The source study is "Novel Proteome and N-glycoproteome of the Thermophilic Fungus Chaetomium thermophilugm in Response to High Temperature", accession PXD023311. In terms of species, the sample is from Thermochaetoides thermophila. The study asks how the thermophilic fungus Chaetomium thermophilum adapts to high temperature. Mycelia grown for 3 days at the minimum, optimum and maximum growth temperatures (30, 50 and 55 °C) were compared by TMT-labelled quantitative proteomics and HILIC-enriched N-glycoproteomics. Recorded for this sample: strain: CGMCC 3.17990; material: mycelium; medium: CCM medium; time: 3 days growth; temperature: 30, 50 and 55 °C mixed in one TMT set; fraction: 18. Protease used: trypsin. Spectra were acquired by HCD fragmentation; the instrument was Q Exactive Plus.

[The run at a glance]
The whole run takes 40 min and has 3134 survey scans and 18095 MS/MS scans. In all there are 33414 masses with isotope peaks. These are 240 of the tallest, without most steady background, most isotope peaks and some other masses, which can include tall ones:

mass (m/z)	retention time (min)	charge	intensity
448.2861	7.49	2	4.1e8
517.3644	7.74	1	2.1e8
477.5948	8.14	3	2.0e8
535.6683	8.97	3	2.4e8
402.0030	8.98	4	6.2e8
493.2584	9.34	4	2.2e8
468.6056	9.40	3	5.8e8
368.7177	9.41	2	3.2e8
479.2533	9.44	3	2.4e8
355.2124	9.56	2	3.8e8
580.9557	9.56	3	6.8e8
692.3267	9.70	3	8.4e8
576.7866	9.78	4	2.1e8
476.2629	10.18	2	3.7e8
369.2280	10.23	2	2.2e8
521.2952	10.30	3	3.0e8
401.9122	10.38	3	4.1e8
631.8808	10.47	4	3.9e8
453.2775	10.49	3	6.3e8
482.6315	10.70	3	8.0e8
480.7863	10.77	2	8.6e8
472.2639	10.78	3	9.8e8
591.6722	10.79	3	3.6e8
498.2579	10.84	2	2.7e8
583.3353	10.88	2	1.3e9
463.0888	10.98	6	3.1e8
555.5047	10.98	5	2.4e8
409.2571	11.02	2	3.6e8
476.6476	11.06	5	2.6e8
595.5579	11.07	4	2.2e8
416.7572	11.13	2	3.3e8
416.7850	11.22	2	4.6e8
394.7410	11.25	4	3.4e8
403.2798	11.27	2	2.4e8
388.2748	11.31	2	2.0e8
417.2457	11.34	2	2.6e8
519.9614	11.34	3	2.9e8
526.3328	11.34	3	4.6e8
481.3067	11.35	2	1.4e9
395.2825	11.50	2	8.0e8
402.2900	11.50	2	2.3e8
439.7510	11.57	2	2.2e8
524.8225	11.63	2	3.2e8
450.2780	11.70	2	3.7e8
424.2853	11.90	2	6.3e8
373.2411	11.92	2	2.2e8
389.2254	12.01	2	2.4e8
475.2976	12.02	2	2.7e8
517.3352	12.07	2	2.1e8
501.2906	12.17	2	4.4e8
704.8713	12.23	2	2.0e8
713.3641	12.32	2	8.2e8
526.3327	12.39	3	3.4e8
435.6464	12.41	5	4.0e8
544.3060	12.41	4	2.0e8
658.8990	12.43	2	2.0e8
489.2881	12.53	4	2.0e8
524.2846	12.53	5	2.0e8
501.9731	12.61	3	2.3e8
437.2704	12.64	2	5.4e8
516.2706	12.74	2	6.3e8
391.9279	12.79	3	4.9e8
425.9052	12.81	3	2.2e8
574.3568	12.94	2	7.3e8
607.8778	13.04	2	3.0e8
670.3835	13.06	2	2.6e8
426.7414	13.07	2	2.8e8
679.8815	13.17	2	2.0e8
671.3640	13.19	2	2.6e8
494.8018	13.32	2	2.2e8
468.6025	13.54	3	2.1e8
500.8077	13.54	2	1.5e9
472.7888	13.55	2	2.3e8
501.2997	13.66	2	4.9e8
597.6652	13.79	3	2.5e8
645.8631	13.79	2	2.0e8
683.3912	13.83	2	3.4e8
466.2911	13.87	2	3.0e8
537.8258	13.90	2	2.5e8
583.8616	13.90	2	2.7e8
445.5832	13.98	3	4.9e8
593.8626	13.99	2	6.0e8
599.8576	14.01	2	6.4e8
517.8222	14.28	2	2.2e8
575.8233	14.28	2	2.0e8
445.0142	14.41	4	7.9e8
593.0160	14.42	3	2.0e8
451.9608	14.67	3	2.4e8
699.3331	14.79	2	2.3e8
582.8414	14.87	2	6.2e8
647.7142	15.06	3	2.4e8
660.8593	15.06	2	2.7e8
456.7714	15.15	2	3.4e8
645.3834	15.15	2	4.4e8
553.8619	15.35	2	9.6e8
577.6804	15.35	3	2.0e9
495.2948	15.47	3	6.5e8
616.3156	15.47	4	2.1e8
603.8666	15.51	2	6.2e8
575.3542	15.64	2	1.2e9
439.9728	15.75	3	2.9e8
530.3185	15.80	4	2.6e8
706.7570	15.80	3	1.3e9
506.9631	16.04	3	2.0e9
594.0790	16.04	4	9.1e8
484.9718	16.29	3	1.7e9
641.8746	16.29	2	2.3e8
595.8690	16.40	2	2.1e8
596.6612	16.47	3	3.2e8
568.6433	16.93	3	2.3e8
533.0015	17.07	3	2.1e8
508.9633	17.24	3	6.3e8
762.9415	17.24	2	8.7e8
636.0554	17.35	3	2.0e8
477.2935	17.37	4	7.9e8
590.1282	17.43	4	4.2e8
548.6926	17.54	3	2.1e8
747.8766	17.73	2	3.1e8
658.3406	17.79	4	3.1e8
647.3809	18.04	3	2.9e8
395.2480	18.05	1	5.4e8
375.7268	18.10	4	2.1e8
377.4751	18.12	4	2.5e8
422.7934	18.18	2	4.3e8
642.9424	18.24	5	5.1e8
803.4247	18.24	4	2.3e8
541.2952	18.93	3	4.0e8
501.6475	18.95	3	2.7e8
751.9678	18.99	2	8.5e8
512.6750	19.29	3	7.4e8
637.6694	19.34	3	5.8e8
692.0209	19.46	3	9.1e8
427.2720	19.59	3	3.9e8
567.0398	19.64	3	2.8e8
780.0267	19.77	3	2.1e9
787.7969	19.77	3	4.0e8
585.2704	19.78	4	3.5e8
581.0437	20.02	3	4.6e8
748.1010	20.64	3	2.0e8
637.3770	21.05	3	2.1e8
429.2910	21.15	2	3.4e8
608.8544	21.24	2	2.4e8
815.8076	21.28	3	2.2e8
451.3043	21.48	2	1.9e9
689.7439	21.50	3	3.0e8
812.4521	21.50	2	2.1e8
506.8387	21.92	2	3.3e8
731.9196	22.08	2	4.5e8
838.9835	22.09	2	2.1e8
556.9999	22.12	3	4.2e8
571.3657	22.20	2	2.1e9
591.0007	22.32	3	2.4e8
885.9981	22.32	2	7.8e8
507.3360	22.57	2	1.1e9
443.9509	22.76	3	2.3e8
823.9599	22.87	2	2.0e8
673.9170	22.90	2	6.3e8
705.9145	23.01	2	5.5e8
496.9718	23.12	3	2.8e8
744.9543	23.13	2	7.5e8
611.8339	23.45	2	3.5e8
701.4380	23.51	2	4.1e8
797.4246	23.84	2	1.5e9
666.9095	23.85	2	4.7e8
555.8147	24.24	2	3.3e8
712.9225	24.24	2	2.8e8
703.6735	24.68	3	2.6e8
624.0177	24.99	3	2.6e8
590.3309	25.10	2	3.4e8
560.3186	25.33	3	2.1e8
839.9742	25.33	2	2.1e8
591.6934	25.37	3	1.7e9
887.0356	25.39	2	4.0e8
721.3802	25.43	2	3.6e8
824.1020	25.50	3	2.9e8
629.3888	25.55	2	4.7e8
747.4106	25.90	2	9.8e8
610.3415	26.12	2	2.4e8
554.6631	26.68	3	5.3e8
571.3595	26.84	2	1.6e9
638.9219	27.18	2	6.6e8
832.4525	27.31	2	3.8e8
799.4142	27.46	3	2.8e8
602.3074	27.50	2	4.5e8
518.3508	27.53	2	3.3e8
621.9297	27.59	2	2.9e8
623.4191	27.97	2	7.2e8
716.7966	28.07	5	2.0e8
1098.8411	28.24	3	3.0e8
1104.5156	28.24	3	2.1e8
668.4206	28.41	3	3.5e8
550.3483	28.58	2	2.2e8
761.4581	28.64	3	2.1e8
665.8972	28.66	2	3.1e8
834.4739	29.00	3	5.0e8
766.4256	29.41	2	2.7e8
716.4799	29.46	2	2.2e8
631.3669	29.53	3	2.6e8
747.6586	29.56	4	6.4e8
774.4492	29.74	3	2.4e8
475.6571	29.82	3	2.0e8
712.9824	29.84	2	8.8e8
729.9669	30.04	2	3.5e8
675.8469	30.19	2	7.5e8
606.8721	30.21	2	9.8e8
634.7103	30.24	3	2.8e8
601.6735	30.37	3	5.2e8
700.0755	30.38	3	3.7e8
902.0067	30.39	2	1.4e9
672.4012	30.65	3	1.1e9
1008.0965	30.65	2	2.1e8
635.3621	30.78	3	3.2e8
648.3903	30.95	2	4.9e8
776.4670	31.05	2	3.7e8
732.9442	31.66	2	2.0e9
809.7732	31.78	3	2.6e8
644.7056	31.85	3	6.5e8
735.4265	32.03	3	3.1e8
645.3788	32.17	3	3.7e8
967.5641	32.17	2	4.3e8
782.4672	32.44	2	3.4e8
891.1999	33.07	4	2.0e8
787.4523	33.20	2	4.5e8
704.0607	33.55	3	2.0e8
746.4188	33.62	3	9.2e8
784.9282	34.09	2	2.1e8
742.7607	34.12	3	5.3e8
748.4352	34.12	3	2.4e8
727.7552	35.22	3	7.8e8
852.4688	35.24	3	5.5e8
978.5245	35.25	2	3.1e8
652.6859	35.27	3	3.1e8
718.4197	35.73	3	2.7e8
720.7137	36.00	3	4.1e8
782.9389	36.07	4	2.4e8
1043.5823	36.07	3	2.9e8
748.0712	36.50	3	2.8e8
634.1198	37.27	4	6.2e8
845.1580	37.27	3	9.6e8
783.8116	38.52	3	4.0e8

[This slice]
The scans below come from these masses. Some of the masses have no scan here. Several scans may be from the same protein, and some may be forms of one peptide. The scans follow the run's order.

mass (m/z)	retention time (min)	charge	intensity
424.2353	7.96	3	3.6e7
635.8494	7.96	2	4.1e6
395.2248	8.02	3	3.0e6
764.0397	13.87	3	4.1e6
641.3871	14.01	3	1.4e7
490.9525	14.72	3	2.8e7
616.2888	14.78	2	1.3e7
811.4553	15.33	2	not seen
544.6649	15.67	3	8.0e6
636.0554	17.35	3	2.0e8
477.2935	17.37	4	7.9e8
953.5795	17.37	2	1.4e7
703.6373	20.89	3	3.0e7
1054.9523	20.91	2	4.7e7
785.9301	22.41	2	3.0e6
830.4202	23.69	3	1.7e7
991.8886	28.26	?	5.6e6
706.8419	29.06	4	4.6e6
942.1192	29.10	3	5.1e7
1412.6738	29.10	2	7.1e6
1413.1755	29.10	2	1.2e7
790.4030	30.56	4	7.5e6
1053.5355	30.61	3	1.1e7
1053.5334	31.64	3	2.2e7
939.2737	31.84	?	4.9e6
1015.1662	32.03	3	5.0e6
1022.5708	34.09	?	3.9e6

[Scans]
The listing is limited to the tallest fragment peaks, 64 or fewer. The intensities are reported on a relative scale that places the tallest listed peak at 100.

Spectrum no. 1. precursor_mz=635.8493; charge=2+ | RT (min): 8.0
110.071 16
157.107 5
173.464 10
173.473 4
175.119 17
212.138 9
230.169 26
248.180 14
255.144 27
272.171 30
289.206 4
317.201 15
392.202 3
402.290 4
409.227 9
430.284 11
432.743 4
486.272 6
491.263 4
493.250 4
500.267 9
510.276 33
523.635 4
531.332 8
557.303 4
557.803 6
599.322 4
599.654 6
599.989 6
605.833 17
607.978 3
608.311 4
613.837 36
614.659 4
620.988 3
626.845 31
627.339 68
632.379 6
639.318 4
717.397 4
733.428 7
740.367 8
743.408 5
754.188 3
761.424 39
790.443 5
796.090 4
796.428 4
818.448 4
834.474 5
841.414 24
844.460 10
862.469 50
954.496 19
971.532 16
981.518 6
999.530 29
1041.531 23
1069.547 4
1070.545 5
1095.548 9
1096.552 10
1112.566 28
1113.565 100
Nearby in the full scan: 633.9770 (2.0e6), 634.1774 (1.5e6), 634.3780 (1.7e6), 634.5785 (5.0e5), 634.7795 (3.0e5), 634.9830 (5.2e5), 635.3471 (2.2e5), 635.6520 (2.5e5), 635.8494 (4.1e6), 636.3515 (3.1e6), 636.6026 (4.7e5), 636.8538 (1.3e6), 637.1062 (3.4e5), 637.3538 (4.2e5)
Assigned peaks: 175.119 (y1); 272.171 (y2); 409.227 (y3); 510.276 (y4); 639.318 (y5); 740.367 (y6); 841.414 (y7); 954.496 (y8); 317.201 (b1); 430.284 (b2); 531.332 (b3); 632.379 (b4); 761.424 (b5); 862.469 (b6); 999.530 (b7); 500.267 (b7++); 157.107 (y1-H2O); 255.144 (y2-NH3); 392.202 (y3-NH3); 493.250 (y4-NH3); 743.408 (b5-H2O); 844.460 (b6-H2O); 981.518 (b7-H2O); 491.263 (b7-H2O++); 289.206 (a1); 402.290 (a2); 733.428 (a5); 834.474 (a6); 971.532 (a7); 626.845 (prec-H2O++); 627.339 (prec-NH3++); 110.071 (immonium H); 230.169 (cleaved tag)
Likeliest peptide: (tmt)-SLTTETHPR
How sure: firm
Protein: Glucanase (CTHT_0031000, G0S477, Chaetomium thermophilum)

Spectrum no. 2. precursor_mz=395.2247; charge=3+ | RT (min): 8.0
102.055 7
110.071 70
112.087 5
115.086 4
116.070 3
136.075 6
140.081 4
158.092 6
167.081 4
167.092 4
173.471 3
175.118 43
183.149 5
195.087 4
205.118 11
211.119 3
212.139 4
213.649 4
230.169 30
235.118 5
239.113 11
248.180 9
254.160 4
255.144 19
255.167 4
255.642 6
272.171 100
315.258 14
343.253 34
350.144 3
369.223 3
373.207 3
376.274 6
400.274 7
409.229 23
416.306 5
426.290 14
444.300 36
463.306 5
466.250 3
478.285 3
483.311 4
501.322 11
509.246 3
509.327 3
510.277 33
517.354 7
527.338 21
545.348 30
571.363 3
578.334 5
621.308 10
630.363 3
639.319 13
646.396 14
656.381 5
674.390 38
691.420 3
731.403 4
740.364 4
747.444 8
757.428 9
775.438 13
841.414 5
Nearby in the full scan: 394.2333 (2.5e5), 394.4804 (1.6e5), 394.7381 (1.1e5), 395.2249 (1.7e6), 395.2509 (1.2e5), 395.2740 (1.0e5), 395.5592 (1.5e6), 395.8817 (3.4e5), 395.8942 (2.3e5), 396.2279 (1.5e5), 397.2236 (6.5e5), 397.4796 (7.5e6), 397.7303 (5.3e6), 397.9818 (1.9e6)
Relative to scan 1, the neutral mass is about 87.03 Da lighter. Recurring here: that scan's y1, y2, y3, y4, y5, y6 and y7. Moved by the same mass: scan 1's b2 to 343.253 (b1 here), b3 to 444.300 (b2 here), b4 to 545.348 (b3 here), b5 to 674.390 (b4 here), b6 to 775.438 (b5 here).
Assigned peaks: 175.118 (y1); 272.171 (y2); 409.229 (y3); 205.118 (y3++); 510.277 (y4); 255.642 (y4++); 639.319 (y5); 740.364 (y6); 841.414 (y7); 343.253 (b1); 444.300 (b2); 545.348 (b3); 674.390 (b4); 775.438 (b5); 158.092 (y1-NH3); 254.160 (y2-H2O); 255.144 (y2-NH3); 621.308 (y5-H2O); 426.290 (b2-H2O); 527.338 (b3-H2O); 656.381 (b4-H2O); 757.428 (b5-H2O); 315.258 (a1); 416.306 (a2); 517.354 (a3); 646.396 (a4); 747.444 (a5); 211.119 (int TH-CO); 235.118 (int HP); 239.113 (int TH); 102.055 (immonium E); 110.071 (immonium H); 112.087 (immonium R-NH3); 230.169 (cleaved tag)
Likeliest peptide: (tmt)-LTTETHPR
How sure: firm
Protein: Glucanase (CTHT_0031000, G0S477, Chaetomium thermophilum)

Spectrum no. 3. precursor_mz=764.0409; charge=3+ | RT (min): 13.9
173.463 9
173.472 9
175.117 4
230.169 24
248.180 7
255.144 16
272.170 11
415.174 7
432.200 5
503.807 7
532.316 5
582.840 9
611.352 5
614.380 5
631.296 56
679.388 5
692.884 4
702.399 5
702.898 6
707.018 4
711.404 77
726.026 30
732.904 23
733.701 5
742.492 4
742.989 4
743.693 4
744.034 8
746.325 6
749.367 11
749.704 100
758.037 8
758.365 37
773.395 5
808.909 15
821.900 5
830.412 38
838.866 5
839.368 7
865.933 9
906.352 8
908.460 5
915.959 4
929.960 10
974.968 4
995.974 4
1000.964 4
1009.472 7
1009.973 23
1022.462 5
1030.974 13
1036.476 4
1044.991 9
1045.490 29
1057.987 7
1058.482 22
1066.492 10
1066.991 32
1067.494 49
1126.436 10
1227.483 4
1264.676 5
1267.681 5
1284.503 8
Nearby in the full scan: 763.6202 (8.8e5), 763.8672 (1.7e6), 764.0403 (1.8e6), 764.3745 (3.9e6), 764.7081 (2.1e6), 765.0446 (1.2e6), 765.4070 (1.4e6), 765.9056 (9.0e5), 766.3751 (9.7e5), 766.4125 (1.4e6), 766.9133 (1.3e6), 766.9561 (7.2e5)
Assigned peaks: nothing assigned
Likeliest peptide: unidentified

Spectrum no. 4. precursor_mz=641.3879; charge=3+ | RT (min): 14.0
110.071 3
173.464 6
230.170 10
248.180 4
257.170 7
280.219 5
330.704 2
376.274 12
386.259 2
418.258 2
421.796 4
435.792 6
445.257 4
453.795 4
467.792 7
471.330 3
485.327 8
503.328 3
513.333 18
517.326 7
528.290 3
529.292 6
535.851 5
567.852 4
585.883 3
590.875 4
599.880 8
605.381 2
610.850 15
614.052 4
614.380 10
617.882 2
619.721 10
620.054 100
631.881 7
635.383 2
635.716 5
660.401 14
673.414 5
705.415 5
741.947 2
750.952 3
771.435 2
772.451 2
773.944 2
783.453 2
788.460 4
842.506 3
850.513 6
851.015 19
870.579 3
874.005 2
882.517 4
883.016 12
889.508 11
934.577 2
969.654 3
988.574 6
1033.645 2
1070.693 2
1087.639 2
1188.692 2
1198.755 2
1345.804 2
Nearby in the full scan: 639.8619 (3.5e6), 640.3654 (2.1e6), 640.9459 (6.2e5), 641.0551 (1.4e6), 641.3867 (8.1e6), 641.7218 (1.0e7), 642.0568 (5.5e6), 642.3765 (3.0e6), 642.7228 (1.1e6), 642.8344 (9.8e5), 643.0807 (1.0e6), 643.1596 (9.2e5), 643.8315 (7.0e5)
Assigned peaks: 376.274 (y1); 513.333 (y2); 257.170 (y2++); 660.401 (y3); 330.704 (y3++); 788.460 (y4); 889.508 (y5); 445.257 (y5++); 988.574 (y6); 1087.639 (y7); 1188.692 (y8); 418.258 (b3++); 934.577 (b4); 467.792 (b4++); 1033.645 (b5); 517.326 (b5++); 567.852 (b6++); 631.881 (b7++); 705.415 (b8++); 773.944 (b9++); 771.435 (y4-NH3); 870.579 (b4-CH4SO); 969.654 (b5-CH4SO); 1070.693 (b6-CH4SO); 1198.755 (b7-CH4SO); 620.054 (prec-CH4SO+++); 635.383 (prec-H2O+++); 635.716 (prec-NH3+++); 110.071 (immonium H); 230.170 (cleaved tag)
Likeliest peptide: (tmt)-K(tmt)M(ox)TVVTQFHK(tmt)
How sure: firm
Protein: Glucanase (CTHT_0031000, G0S477, Chaetomium thermophilum)

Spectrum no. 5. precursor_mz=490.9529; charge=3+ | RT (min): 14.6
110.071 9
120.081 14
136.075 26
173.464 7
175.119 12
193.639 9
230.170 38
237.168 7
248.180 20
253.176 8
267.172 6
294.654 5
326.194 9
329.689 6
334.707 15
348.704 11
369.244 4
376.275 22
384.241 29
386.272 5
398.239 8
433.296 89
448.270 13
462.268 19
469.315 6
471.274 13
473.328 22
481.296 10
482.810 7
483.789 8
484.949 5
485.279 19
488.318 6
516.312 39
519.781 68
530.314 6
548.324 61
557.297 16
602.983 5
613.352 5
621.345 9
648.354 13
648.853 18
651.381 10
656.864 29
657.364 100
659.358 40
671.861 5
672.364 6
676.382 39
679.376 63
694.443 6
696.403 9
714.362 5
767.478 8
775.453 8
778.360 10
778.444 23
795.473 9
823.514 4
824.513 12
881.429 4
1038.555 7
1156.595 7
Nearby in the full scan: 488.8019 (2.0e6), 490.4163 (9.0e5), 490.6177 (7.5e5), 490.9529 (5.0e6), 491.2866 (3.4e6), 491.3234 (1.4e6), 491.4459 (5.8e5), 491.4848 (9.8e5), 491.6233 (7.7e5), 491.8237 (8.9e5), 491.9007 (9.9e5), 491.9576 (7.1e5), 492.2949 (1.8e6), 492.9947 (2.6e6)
Assigned peaks: 376.275 (y1); 433.296 (y2); 548.324 (y3); 676.382 (y4); 775.453 (y5); 386.272 (b1); 193.639 (b1++); 267.172 (b2++); 696.403 (b3); 348.704 (b3++); 795.473 (b4); 398.239 (b4++); 462.268 (b5++); 1038.555 (b6); 519.781 (b6++); 530.314 (y3-H2O); 659.358 (y4-NH3); 329.689 (y4-H2O++); 516.312 (b2-NH3); 679.376 (b3-NH3); 778.444 (b4-NH3); 767.478 (a4); 484.949 (prec-H2O+++); 485.279 (prec-NH3+++); 120.081 (immonium F); 136.075 (immonium Y); 230.170 (cleaved tag)
Likeliest peptide: (tmt)-RFYVQDGK(tmt)
How sure: firm
Protein: Glucanase (CTHT_0031000, G0S477, Chaetomium thermophilum)

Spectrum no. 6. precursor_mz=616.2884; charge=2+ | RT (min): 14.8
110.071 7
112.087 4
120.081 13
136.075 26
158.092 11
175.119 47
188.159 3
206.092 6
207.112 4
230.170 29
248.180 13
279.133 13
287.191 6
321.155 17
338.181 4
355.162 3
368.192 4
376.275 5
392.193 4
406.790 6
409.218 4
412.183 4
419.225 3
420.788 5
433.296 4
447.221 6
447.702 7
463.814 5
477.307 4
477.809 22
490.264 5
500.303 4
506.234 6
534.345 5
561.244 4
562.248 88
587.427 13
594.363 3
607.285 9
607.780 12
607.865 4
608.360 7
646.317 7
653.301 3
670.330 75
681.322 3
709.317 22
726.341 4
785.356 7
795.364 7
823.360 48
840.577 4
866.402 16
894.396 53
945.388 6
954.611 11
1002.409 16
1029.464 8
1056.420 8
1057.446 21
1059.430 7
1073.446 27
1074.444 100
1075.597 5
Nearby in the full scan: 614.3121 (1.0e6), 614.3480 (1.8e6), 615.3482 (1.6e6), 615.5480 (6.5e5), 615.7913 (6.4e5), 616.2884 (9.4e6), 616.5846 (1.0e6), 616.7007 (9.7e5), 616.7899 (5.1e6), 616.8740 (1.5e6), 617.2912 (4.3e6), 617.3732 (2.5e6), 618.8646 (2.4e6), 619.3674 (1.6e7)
Assigned peaks: 175.119 (y1); 338.181 (y2); 409.218 (y3); 670.330 (y5); 785.356 (y6); 945.388 (y7); 287.191 (b1); 447.221 (b2); 562.248 (b3); 709.317 (b4); 823.360 (b5); 894.396 (b6); 158.092 (y1-NH3); 321.155 (y2-NH3); 392.193 (y3-NH3); 506.234 (y4-NH3); 653.301 (y5-NH3); 419.225 (a2); 681.322 (a4); 795.364 (a5); 866.402 (a6); 607.285 (prec-H2O++); 607.780 (prec-NH3++); 112.087 (immonium R-NH3); 120.081 (immonium F); 136.075 (immonium Y); 230.170 (cleaved tag)
Likeliest peptide: (tmt)-GC(cam)DFNAYR
How sure: firm
Protein: Glucanase (CTHT_0031000, G0S477, Chaetomium thermophilum)

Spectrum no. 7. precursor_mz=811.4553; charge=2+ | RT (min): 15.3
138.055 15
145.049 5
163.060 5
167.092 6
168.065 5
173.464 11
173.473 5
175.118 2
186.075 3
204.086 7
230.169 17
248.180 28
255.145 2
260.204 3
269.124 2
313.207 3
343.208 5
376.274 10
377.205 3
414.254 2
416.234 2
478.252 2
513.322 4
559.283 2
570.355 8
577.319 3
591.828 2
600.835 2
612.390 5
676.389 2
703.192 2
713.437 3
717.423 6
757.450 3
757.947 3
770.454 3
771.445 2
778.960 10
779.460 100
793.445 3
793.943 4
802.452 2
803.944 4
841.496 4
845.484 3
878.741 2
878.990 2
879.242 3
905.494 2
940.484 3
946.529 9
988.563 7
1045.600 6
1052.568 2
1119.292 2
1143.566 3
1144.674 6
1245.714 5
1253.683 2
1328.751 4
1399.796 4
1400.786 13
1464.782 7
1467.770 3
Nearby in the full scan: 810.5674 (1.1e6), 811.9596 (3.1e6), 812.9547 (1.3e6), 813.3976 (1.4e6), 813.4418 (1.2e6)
Assigned peaks: 376.274 (y1); 570.355 (y2); 717.423 (y3); 845.484 (y4); 946.529 (y5); 1045.600 (y6); 1144.674 (y7); 1245.714 (y8); 377.205 (b1); 478.252 (b2); 577.319 (b3); 676.389 (b4); 905.494 (b6); 1052.568 (b7); 414.254 (b2-CH4SO); 513.322 (b3-CH4SO); 612.390 (b4-CH4SO); 713.437 (b5-CH4SO); 841.496 (b6-CH4SO); 988.563 (b7-CH4SO); 779.460 (prec-CH4SO++); 802.452 (prec-H2O++); 230.169 (cleaved tag)
Likeliest peptide: (tmt)-M(ox)TVVTQFH(cam)K(tmt)
How sure: good
Protein: Glucanase (CTHT_0031000, G0S477, Chaetomium thermophilum)

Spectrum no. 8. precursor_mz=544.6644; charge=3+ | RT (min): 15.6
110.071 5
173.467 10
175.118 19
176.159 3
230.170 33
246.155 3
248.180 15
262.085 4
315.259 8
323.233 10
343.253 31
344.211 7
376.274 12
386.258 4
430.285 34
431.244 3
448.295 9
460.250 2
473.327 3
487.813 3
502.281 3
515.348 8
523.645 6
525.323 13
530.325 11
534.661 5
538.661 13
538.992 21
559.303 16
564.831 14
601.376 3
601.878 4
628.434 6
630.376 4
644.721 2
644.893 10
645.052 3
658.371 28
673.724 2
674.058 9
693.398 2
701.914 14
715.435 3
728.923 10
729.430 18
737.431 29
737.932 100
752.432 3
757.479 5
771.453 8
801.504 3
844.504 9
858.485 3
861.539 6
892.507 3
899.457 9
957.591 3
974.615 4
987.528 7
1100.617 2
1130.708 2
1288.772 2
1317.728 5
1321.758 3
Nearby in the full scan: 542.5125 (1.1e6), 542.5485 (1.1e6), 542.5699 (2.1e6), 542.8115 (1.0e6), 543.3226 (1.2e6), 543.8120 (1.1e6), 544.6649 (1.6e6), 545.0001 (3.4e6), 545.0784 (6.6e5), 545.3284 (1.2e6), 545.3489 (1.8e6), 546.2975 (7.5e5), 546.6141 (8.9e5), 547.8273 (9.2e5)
Assigned peaks: 175.118 (y1); 323.233 (y3++); 861.539 (y5); 974.615 (y6); 487.813 (y6++); 1130.708 (y8); 601.376 (y9++); 1288.772 (y10); 644.893 (y10++); 344.211 (b1); 431.244 (b2); 502.281 (b3); 559.303 (b4); 658.371 (b5); 771.453 (b6); 858.485 (b7); 987.528 (b8); 1100.617 (b9); 729.430 (b10++); 515.348 (y2-NH3); 628.434 (y3-NH3); 757.479 (y4-NH3); 844.504 (y5-NH3); 957.591 (y6-NH3); 630.376 (a5); 538.661 (prec-H2O+++); 538.992 (prec-NH3+++); 230.170 (cleaved tag); 601.878 (y9++ isotope)
Likeliest peptide: (tmt)-NSAGVLSEIK(tmt)R
How sure: firm
Protein: Glucanase (CTHT_0031000, G0S477, Chaetomium thermophilum)

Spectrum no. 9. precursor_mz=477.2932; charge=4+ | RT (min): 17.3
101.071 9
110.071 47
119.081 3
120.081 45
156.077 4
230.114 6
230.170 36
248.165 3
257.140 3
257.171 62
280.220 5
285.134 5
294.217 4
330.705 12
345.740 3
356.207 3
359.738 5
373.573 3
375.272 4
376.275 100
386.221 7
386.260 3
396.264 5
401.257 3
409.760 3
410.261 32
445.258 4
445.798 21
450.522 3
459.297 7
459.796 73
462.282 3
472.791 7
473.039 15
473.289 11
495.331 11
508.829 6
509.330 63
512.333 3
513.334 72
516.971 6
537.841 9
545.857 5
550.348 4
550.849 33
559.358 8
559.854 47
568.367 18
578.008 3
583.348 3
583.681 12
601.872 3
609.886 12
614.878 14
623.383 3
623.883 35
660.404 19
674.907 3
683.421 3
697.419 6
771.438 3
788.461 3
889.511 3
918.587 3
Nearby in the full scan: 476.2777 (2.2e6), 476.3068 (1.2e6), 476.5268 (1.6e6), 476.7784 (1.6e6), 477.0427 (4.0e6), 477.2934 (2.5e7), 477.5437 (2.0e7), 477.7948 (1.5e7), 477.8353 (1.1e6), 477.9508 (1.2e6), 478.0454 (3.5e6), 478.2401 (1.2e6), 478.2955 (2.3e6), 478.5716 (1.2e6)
Against scan 4, the neutral mass is about 16.00 Da lighter. Shared peaks include that scan's y1, y2, y2++, y3, y3++, y4, y5 and y5++. Shifted by that mass, divided by the ion's charge: scan 4's b3++ to 410.261, b4 to 918.587, b4++ to 459.796, b5++ to 509.330, b6++ to 559.854.
Assigned peaks: 376.275 (y1); 513.334 (y2); 257.171 (y2++); 660.404 (y3); 330.705 (y3++); 788.461 (y4); 889.511 (y5); 445.258 (y5++); 294.217 (b1++); 359.738 (b2++); 410.261 (b3++); 918.587 (b4); 459.796 (b4++); 509.330 (b5++); 559.854 (b6++); 623.883 (b7++); 697.419 (b8++); 771.438 (y4-NH3); 386.221 (y4-NH3++); 401.257 (b3-H2O++); 550.849 (b6-H2O++); 614.878 (b7-H2O++); 472.791 (prec-H2O++++); 473.039 (prec-NH3++++); 230.114 (int TQ); 257.140 (int FH-CO); 285.134 (int FH); 101.071 (immonium Q); 110.071 (immonium H); 120.081 (immonium F); 230.170 (cleaved tag); 473.289 (prec-NH3++++ isotope)
Likeliest peptide: (tmt)-K(tmt)MTVVTQFHK(tmt)
How sure: firm
Protein: Glucanase (CTHT_0031000, G0S477, Chaetomium thermophilum)

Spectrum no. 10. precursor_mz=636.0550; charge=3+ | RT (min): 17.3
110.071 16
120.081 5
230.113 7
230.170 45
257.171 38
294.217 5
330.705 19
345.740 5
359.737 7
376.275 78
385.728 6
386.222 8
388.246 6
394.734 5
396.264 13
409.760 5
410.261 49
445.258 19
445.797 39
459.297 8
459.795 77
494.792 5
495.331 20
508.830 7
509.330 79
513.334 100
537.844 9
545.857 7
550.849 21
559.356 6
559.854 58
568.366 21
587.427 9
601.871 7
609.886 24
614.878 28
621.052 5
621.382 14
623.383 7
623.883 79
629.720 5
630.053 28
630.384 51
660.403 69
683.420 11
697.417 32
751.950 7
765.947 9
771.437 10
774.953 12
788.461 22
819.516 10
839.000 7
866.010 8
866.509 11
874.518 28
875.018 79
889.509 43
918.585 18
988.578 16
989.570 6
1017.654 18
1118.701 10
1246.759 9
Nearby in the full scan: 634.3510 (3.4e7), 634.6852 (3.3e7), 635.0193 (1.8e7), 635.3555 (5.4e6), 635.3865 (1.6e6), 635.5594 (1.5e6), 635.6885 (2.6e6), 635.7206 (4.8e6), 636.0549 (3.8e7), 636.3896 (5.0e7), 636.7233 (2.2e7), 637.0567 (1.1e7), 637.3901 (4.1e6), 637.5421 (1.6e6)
The same neutral mass as scan 9, in a different charge state and at about the same time. The peaks in common include that scan's y1, y2, y2++, y3, y3++, y4, y5 and y5++.
Assigned peaks: 376.275 (y1); 513.334 (y2); 257.171 (y2++); 660.403 (y3); 330.705 (y3++); 788.461 (y4); 394.734 (y4++); 889.509 (y5); 445.258 (y5++); 988.578 (y6); 494.792 (y6++); 587.427 (b1); 294.217 (b1++); 359.737 (b2++); 819.516 (b3); 410.261 (b3++); 918.585 (b4); 459.795 (b4++); 1017.654 (b5); 509.330 (b5++); 1118.701 (b6); 559.854 (b6++); 1246.759 (b7); 623.883 (b7++); 697.417 (b8++); 765.947 (b9++); 771.437 (y4-NH3); 386.222 (y4-NH3++); 550.849 (b6-H2O++); 614.878 (b7-H2O++); 630.053 (prec-H2O+++); 630.384 (prec-NH3+++); 230.113 (int TQ); 110.071 (immonium H); 120.081 (immonium F); 230.170 (cleaved tag)
Likeliest peptide: (tmt)-K(tmt)MTVVTQFHK(tmt)
How sure: firm
Protein: Glucanase (CTHT_0031000, G0S477, Chaetomium thermophilum)

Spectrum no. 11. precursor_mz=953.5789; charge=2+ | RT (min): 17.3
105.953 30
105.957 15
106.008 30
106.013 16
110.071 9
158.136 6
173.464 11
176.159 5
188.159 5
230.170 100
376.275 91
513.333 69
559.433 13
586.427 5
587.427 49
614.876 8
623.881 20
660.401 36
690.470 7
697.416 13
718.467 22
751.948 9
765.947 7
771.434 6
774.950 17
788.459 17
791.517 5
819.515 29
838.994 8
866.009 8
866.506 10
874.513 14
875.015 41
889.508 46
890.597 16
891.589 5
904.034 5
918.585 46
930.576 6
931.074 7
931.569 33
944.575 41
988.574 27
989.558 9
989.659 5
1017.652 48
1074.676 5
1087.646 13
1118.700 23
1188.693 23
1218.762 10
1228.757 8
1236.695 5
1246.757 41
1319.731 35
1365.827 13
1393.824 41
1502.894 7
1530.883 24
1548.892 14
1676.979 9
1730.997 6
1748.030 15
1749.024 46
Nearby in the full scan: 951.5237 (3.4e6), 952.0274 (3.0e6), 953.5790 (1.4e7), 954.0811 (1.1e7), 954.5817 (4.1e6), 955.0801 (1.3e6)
Same neutral mass as scan 10, in a different charge state and at about the same time. Recurring here: that scan's b8++, b9++, y1, y2, y3, y4, y5 and y6.
Assigned peaks: 376.275 (y1); 513.333 (y2); 660.401 (y3); 788.459 (y4); 889.508 (y5); 988.574 (y6); 1087.646 (y7); 1188.693 (y8); 1319.731 (y9); 587.427 (b1); 718.467 (b2); 819.515 (b3); 918.585 (b4); 1017.652 (b5); 1118.700 (b6); 1246.757 (b7); 623.881 (b7++); 1393.824 (b8); 697.416 (b8++); 1530.883 (b9); 765.947 (b9++); 771.434 (y4-NH3); 1228.757 (b7-H2O); 614.876 (b7-H2O++); 559.433 (a1); 690.470 (a2); 791.517 (a3); 989.659 (a5); 1218.762 (a7); 1365.827 (a8); 1502.894 (a9); 944.575 (prec-H2O++); 110.071 (immonium H); 230.170 (cleaved tag)
Likeliest peptide: (tmt)-K(tmt)MTVVTQFHK(tmt)
How sure: firm
Protein: Glucanase (CTHT_0031000, G0S477, Chaetomium thermophilum)

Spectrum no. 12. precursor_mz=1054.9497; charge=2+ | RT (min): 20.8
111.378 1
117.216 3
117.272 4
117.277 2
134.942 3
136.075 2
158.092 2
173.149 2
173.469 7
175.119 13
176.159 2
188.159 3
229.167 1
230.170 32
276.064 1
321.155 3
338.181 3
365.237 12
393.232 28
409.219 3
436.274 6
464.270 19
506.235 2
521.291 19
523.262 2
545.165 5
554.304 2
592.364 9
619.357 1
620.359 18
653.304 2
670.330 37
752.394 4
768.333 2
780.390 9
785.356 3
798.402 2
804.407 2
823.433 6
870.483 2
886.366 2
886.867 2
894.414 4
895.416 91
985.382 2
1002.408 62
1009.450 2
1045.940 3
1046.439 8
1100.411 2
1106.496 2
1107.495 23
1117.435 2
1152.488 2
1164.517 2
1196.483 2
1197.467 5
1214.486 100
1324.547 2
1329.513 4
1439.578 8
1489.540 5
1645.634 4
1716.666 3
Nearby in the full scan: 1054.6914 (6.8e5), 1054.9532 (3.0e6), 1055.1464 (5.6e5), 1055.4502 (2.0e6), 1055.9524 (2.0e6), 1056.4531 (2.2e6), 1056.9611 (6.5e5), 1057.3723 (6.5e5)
Compared with scan 6, the neutral mass is about 877.32 Da heavier. The peaks in common include that scan's y1, y2, y3, y5 and y6. Shifted by that mass: that scan's b1 to 1164.517 (b9 here), b2 to 1324.547 (b10 here), b3 to 1439.578 (b11 here).
Assigned peaks: 175.119 (y1); 338.181 (y2); 409.219 (y3); 523.262 (y4); 670.330 (y5); 785.356 (y6); 1002.408 (y8); 1117.435 (y9); 1214.486 (y10); 1329.513 (y11); 1489.540 (y12); 1645.634 (y14); 1716.666 (y15); 393.232 (b1); 464.270 (b2); 521.291 (b3); 620.359 (b4); 780.390 (b5); 895.416 (b6); 1107.495 (b8); 1164.517 (b9); 1324.547 (b10); 1439.578 (b11); 158.092 (y1-NH3); 321.155 (y2-NH3); 506.235 (y4-NH3); 653.304 (y5-NH3); 768.333 (y6-NH3); 985.382 (y8-NH3); 1100.411 (y9-NH3); 1196.483 (y10-H2O); 1197.467 (y10-NH3); 365.237 (a1); 436.274 (a2); 592.364 (a4); 752.394 (a5); 1045.940 (prec-H2O++); 1046.439 (prec-NH3++); 276.064 (int C(cam)D); 545.165 (int PDGC(cam)D); 136.075 (immonium Y); 230.170 (cleaved tag)
Likeliest peptide: (tmt)-YAGVC(cam)DPDGC(cam)DFNAYR
How sure: firm
Protein: Glucanase (CTHT_0031000, G0S477, Chaetomium thermophilum)

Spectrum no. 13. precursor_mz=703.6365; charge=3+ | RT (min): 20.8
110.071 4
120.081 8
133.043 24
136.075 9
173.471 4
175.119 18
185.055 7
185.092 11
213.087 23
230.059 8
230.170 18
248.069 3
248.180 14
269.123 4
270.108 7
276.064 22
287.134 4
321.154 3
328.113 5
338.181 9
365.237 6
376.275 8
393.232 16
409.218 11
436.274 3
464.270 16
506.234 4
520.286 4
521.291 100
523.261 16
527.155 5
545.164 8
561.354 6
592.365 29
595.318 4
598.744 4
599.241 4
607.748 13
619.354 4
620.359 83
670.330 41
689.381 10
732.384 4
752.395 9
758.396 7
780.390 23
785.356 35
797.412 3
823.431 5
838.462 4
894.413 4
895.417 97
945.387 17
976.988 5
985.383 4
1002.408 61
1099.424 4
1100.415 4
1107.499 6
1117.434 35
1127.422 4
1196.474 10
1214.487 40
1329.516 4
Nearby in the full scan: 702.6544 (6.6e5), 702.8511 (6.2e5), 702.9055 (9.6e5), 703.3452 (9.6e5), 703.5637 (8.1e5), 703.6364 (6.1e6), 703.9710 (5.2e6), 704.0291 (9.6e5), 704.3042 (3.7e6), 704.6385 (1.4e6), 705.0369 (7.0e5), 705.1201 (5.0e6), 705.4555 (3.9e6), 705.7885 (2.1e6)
The same neutral mass as scan 12, in a different charge state and at about the same time. Shared peaks include that scan's y3, y4, y5, y6, y8, y9, y10 and y11.
Assigned peaks: 175.119 (y1); 338.181 (y2); 409.218 (y3); 523.261 (y4); 670.330 (y5); 785.356 (y6); 945.387 (y7); 1002.408 (y8); 1117.434 (y9); 1214.487 (y10); 607.748 (y10++); 1329.516 (y11); 393.232 (b1); 464.270 (b2); 521.291 (b3); 620.359 (b4); 780.390 (b5); 895.417 (b6); 1107.499 (b8); 321.154 (y2-NH3); 506.234 (y4-NH3); 985.383 (y8-NH3); 1099.424 (y9-H2O); 1100.415 (y9-NH3); 1196.474 (y10-H2O); 598.744 (y10-H2O++); 365.237 (a1); 436.274 (a2); 592.365 (a4); 752.395 (a5); 185.092 (int DP-CO); 213.087 (int DP); 248.069 (int C(cam)D-CO); 270.108 (int PDG); 276.064 (int C(cam)D); 328.113 (int DPD); 545.164 (int PDGC(cam)D); 120.081 (immonium F); 133.043 (immonium C(cam)); 136.075 (immonium Y); 230.170 (cleaved tag); 599.241 (y10-H2O++ isotope)
Likeliest peptide: (tmt)-YAGVC(cam)DPDGC(cam)DFNAYR
How sure: firm
Protein: Glucanase (CTHT_0031000, G0S477, Chaetomium thermophilum)

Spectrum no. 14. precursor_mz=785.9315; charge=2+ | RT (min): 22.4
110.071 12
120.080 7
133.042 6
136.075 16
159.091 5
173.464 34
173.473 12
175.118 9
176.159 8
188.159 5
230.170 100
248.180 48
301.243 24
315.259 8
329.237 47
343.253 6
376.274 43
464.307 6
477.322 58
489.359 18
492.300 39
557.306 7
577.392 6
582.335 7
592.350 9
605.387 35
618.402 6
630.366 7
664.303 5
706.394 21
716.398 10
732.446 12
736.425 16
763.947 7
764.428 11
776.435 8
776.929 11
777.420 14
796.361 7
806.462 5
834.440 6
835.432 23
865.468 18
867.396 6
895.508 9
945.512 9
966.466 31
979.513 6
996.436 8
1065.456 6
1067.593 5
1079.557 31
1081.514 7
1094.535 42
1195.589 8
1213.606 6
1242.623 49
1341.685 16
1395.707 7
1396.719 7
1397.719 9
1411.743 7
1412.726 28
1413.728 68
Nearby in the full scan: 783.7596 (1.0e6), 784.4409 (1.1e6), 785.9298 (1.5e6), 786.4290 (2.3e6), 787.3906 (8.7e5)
Assigned peaks: 376.274 (y1); 477.322 (y2); 592.350 (y3); 706.394 (y4); 835.432 (y5); 966.466 (y6); 1079.557 (y7); 1242.623 (y8); 329.237 (b1); 492.300 (b2); 605.387 (b3); 736.425 (b4); 865.468 (b5); 979.513 (b6); 1094.535 (b7); 1195.589 (b8); 301.243 (a1); 464.307 (a2); 577.392 (a3); 776.929 (prec-H2O++); 777.420 (prec-NH3++); 136.075 (immonium Y); 230.170 (cleaved tag)
Likeliest peptide: (tmt)-VYLMENDTK(tmt)
How sure: firm
Protein: Glucanase (CTHT_0031000, G0S477, Chaetomium thermophilum)

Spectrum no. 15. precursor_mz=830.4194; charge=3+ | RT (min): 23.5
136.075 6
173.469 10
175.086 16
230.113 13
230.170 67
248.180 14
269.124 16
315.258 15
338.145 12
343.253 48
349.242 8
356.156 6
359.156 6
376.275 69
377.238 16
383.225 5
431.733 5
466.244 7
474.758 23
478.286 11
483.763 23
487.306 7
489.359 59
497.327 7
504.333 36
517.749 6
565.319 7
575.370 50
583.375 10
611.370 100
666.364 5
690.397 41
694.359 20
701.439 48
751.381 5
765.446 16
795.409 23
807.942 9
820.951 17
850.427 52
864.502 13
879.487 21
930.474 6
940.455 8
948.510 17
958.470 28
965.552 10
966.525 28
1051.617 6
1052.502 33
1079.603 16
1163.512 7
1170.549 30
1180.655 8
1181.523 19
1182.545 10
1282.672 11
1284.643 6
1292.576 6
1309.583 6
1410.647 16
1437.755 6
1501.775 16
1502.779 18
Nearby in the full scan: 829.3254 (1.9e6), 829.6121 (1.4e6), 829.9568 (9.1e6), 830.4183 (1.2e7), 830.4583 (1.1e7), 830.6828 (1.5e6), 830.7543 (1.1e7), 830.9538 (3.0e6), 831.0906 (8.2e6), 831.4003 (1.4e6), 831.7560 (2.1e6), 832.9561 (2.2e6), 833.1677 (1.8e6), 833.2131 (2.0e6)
Assigned peaks: 376.275 (y1); 504.333 (y2); 575.370 (y3); 690.397 (y4); 850.427 (y5); 1052.502 (y6); 1410.647 (y9); 343.253 (b1); 497.327 (b3); 611.370 (b4); 765.446 (b6); 879.487 (b7); 966.525 (b8); 1079.603 (b9); 1180.655 (b10); 1437.755 (b12); 487.306 (y2-NH3); 517.749 (y6-H2O++); 1292.576 (y8-NH3); 948.510 (b8-H2O); 315.258 (a1); 583.375 (a4); 230.113 (int TQ); 269.124 (int PGN); 356.156 (int PGNS); 359.156 (int TQE); 230.170 (cleaved tag)
Likeliest peptide: (tmt)-IPGNPGNSITQEW(ox)C(cam)DAQK(tmt)
How sure: good
Protein: Glucanase (CTHT_0031000, G0S477, Chaetomium thermophilum)

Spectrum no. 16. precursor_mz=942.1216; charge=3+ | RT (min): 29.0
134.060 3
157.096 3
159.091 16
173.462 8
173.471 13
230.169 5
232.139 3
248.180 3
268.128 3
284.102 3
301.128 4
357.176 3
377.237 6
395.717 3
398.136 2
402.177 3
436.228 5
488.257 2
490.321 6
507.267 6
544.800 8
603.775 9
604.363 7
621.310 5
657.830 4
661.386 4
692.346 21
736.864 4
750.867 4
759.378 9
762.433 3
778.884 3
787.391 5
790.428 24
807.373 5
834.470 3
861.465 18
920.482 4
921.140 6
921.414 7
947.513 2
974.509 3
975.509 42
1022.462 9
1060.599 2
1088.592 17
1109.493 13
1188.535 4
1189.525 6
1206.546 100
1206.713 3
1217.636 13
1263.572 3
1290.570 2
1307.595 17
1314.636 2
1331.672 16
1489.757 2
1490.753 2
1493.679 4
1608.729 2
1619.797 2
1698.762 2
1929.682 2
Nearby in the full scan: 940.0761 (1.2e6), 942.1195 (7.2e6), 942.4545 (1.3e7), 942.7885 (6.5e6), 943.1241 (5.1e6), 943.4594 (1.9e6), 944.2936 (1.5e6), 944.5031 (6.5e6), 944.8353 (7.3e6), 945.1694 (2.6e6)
Assigned peaks: 232.139 (y2); 436.228 (y4); 507.267 (y5); 621.310 (y6); 692.346 (y7); 807.373 (y8); 921.414 (y9); 1022.462 (y10); 1109.493 (y11); 1206.546 (y12); 603.775 (y12++); 1307.595 (y13); 1493.679 (y14); 377.237 (b1); 490.321 (b2); 604.363 (b3); 661.386 (b4); 790.428 (b5); 861.465 (b6); 975.509 (b7); 1088.592 (b8); 1217.636 (b9); 1331.672 (b10); 1188.535 (y12-H2O); 1189.525 (y12-NH3); 1290.570 (y13-NH3); 762.433 (a5); 947.513 (a7); 1060.599 (a8); 301.128 (int NW); 357.176 (int NIE); 402.177 (int NWT); 159.091 (immonium W); 230.169 (cleaved tag)
Likeliest peptide: (tmt)-FINGEANIENWTPSTNDANAGFGR
How sure: firm
Protein: Glucanase (CTHT_0031000, G0S477, Chaetomium thermophilum)

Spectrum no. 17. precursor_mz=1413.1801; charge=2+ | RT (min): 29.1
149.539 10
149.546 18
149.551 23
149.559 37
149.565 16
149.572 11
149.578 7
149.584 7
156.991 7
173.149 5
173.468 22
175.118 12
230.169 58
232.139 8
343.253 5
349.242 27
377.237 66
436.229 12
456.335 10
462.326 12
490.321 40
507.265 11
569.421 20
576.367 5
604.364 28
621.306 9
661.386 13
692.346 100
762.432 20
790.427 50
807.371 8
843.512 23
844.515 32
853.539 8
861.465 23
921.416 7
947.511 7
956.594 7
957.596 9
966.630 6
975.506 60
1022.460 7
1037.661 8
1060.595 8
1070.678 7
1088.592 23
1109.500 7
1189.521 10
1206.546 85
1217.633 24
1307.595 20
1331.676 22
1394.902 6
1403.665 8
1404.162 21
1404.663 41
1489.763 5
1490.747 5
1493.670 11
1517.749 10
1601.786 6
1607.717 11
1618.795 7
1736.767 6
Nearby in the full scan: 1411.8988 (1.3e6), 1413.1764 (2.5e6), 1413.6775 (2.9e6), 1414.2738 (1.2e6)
Assigned peaks: 175.118 (y1); 232.139 (y2); 436.229 (y4); 507.265 (y5); 621.306 (y6); 692.346 (y7); 807.371 (y8); 921.416 (y9); 1022.460 (y10); 1109.500 (y11); 1206.546 (y12); 1307.595 (y13); 1493.670 (y14); 1607.717 (y15); 1736.767 (y16); 377.237 (b1); 490.321 (b2); 604.364 (b3); 661.386 (b4); 790.427 (b5); 861.465 (b6); 975.506 (b7); 1088.592 (b8); 1217.633 (b9); 1331.676 (b10); 1517.749 (b11); 1618.795 (b12); 1189.521 (y12-NH3); 1601.786 (b12-NH3); 349.242 (a1); 462.326 (a2); 576.367 (a3); 762.432 (a5); 947.511 (a7); 1060.595 (a8); 1489.763 (a11); 1403.665 (prec-H2O++); 1404.162 (prec-NH3++); 230.169 (cleaved tag); 1404.663 (prec-NH3++ isotope)
Likeliest peptide: (tmt)-FINGEANIENWTPSTNDANAGFGR picked at isotope +1
How sure: firm
Protein: Glucanase (CTHT_0031000, G0S477, Chaetomium thermophilum)

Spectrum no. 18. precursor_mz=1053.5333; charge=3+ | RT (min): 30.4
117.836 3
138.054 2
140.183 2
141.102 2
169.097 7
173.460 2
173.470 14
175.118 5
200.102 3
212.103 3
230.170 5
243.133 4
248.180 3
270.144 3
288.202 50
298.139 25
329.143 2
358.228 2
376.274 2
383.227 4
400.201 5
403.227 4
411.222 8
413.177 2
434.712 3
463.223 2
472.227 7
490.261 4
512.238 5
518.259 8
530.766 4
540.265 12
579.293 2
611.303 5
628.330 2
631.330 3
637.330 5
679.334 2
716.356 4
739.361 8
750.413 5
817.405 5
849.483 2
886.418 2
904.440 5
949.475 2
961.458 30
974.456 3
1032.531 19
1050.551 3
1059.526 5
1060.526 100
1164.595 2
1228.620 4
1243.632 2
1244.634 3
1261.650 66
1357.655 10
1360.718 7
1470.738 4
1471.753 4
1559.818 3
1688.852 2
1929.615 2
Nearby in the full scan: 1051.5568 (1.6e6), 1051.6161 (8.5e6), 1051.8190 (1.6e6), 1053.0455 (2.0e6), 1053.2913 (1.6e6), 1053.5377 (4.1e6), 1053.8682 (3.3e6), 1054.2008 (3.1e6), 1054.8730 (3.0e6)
Assigned peaks: 175.118 (y1); 288.202 (y2); 403.227 (y3); 490.261 (y4); 637.330 (y5); 750.413 (y6); 849.483 (y7); 1050.551 (y9); 1164.595 (y10); 1261.650 (y11); 631.330 (y11++); 1360.718 (y12); 1559.818 (y14); 1688.852 (y15); 358.228 (b2); 518.259 (b3); 716.356 (b5); 817.405 (b6); 904.440 (b7); 961.458 (b8); 1060.526 (b9); 1228.620 (b11); 1357.655 (b12); 1470.738 (b13); 1243.632 (y11-H2O); 1244.634 (y11-NH3); 1471.753 (y13-NH3); 886.418 (b7-H2O); 1032.531 (a9); 141.102 (int PA-CO); 169.097 (int PA); 200.102 (int AQ); 212.103 (int PN); 243.133 (int EI); 298.139 (int PAE); 329.143 (int EAQ); 411.222 (int PAEI); 413.177 (int PNSN); 540.265 (int PAEIE); 611.303 (int PAEIEA); 230.170 (cleaved tag)
Likeliest peptide: (tmt)-GAC(cam)PTTSGVPAEIEAQVPNSNVIFSN(deam)IR
How sure: firm
Protein: Glucanase (CTHT_0031000, G0S477, Chaetomium thermophilum)

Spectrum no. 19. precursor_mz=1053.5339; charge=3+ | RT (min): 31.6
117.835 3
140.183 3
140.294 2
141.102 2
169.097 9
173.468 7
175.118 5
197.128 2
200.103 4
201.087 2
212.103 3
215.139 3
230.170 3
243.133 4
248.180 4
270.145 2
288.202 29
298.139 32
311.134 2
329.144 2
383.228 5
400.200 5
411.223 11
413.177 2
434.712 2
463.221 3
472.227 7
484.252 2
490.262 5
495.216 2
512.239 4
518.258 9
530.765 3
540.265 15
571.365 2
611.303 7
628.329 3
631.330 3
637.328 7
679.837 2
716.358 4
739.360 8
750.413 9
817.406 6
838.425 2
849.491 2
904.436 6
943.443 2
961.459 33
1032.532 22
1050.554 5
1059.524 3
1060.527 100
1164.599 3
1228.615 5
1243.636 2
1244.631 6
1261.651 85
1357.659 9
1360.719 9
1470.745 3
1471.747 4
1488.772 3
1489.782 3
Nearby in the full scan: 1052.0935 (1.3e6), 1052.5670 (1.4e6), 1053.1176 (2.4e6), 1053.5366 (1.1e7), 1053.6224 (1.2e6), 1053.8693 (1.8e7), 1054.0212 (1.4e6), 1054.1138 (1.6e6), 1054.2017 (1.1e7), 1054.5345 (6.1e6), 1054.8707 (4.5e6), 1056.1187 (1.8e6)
Same precursor as scan 18. The peaks in common include that scan's y4, y5, y6, y9, y10, y11, y11++ and y12.
Assigned peaks: 175.118 (y1); 288.202 (y2); 490.262 (y4); 637.328 (y5); 750.413 (y6); 1050.554 (y9); 1164.599 (y10); 1261.651 (y11); 631.330 (y11++); 1360.719 (y12); 1488.772 (y13); 518.258 (b3); 716.358 (b5); 817.406 (b6); 904.436 (b7); 961.459 (b8); 1060.527 (b9); 1228.615 (b11); 1357.659 (b12); 1470.745 (b13); 1243.636 (y11-H2O); 1244.631 (y11-NH3); 1471.747 (y13-NH3); 943.443 (b8-H2O); 1032.532 (a9); 141.102 (int PA-CO); 169.097 (int PA); 197.128 (int VP); 200.103 (int AQ); 201.087 (int AE); 212.103 (int PN); 215.139 (int EI-CO); 243.133 (int EI); 298.139 (int PAE); 311.134 (int EAQ-H2O); 329.144 (int EAQ); 411.223 (int PAEI); 413.177 (int PNSN); 540.265 (int PAEIE); 611.303 (int PAEIEA); 230.170 (cleaved tag); 1489.782 (y13 isotope)
Likeliest peptide: (tmt)-GAC(cam)PTTSGVPAEIEAQVPNSNVIFSN(deam)IR
How sure: firm
Protein: Glucanase (CTHT_0031000, G0S477, Chaetomium thermophilum)

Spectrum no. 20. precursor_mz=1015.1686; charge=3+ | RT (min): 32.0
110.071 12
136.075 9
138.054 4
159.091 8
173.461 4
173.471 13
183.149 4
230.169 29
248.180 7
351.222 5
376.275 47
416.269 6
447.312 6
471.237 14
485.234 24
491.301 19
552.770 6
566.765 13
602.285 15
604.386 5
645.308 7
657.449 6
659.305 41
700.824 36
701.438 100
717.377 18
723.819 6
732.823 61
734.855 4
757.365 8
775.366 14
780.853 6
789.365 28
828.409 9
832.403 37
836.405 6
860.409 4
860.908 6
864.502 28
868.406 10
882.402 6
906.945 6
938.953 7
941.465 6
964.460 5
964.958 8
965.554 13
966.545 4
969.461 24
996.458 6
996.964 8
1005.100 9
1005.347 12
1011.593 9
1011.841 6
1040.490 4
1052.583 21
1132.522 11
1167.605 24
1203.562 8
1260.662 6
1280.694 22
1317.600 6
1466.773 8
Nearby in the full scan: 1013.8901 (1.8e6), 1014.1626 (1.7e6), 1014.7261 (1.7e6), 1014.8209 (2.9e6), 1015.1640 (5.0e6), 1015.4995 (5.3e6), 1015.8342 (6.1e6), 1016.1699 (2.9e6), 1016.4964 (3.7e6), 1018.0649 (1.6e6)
Assigned peaks: 376.275 (y1); 491.301 (y2); 604.386 (y3); 701.438 (y4); 351.222 (y4++); 864.502 (y5); 965.554 (y6); 1052.583 (y7); 1167.605 (y8); 1280.694 (y9); 1466.773 (y10); 416.269 (b2); 717.377 (b4); 832.403 (b5); 969.461 (b6); 485.234 (b6++); 1132.522 (b7); 566.765 (b7++); 1203.562 (b8); 602.285 (b8++); 1317.600 (b9); 659.305 (b9++); 732.823 (b10++); 789.365 (b11++); 882.402 (b12++); 938.953 (b13++); 996.458 (b14++); 723.819 (b10-H2O++); 780.853 (b11-NH3++); 941.465 (a6); 110.071 (immonium H); 136.075 (immonium Y); 159.091 (immonium W); 230.169 (cleaved tag); 996.964 (b14++ isotope)
Likeliest peptide: (tmt)-SVWDDHYANM(ox)LWLDSTYPIDK(tmt)
How sure: firm
Protein: Glucanase (CTHT_0031000, G0S477, Chaetomium thermophilum)

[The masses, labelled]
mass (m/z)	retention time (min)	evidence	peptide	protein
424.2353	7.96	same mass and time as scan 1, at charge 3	(tmt)-SLTTETHPR	Glucanase (G0S477)
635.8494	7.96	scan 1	(tmt)-SLTTETHPR	Glucanase (G0S477)
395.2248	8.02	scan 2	(tmt)-LTTETHPR	Glucanase (G0S477)
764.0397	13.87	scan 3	unknown	-
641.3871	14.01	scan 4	(tmt)-K(tmt)M(ox)TVVTQFHK(tmt)	Glucanase (G0S477)
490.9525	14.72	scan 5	(tmt)-RFYVQDGK(tmt)	Glucanase (G0S477)
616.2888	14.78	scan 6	(tmt)-GC(cam)DFNAYR	Glucanase (G0S477)
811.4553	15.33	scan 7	(tmt)-M(ox)TVVTQFH(cam)K(tmt)	Glucanase (G0S477)
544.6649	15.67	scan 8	(tmt)-NSAGVLSEIK(tmt)R	Glucanase (G0S477)
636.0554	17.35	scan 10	(tmt)-K(tmt)MTVVTQFHK(tmt)	Glucanase (G0S477)
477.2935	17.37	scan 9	(tmt)-K(tmt)MTVVTQFHK(tmt)	Glucanase (G0S477)
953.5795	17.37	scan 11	(tmt)-K(tmt)MTVVTQFHK(tmt)	Glucanase (G0S477)
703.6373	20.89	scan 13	(tmt)-YAGVC(cam)DPDGC(cam)DFNAYR	Glucanase (G0S477)
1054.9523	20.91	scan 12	(tmt)-YAGVC(cam)DPDGC(cam)DFNAYR	Glucanase (G0S477)
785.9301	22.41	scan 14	(tmt)-VYLMENDTK(tmt)	Glucanase (G0S477)
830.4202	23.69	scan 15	(tmt)-IPGNPGNSITQEW(ox)C(cam)DAQK(tmt)	Glucanase (G0S477)
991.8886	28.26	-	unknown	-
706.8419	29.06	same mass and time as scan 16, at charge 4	(tmt)-FINGEANIENWTPSTNDANAGFGR	Glucanase (G0S477)
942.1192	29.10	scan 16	(tmt)-FINGEANIENWTPSTNDANAGFGR	Glucanase (G0S477)
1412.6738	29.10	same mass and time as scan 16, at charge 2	(tmt)-FINGEANIENWTPSTNDANAGFGR	Glucanase (G0S477)
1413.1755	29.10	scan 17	(tmt)-FINGEANIENWTPSTNDANAGFGR picked at isotope +1	Glucanase (G0S477)
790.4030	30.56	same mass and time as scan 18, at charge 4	(tmt)-GAC(cam)PTTSGVPAEIEAQVPNSNVIFSN(deam)IR	Glucanase (G0S477)
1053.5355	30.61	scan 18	(tmt)-GAC(cam)PTTSGVPAEIEAQVPNSNVIFSN(deam)IR	Glucanase (G0S477)
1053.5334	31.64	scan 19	(tmt)-GAC(cam)PTTSGVPAEIEAQVPNSNVIFSN(deam)IR	Glucanase (G0S477)
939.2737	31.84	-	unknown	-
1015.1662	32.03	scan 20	(tmt)-SVWDDHYANM(ox)LWLDSTYPIDK(tmt)	Glucanase (G0S477)
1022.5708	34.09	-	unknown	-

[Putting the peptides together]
- Scans 1, 2, 4, 5, 6, 7, 8, 9, 10, 11, 12, 13, 14, 15, 16, 17, 18, 19 and 20: 13 peptides of Glucanase (CTHT_0031000, G0S477, Chaetomium thermophilum). These scans cover residues 23-31, 127-135, 201-224, 271-286, 304-331, 340-357, 388-408 and 417-444 of its 530 residues.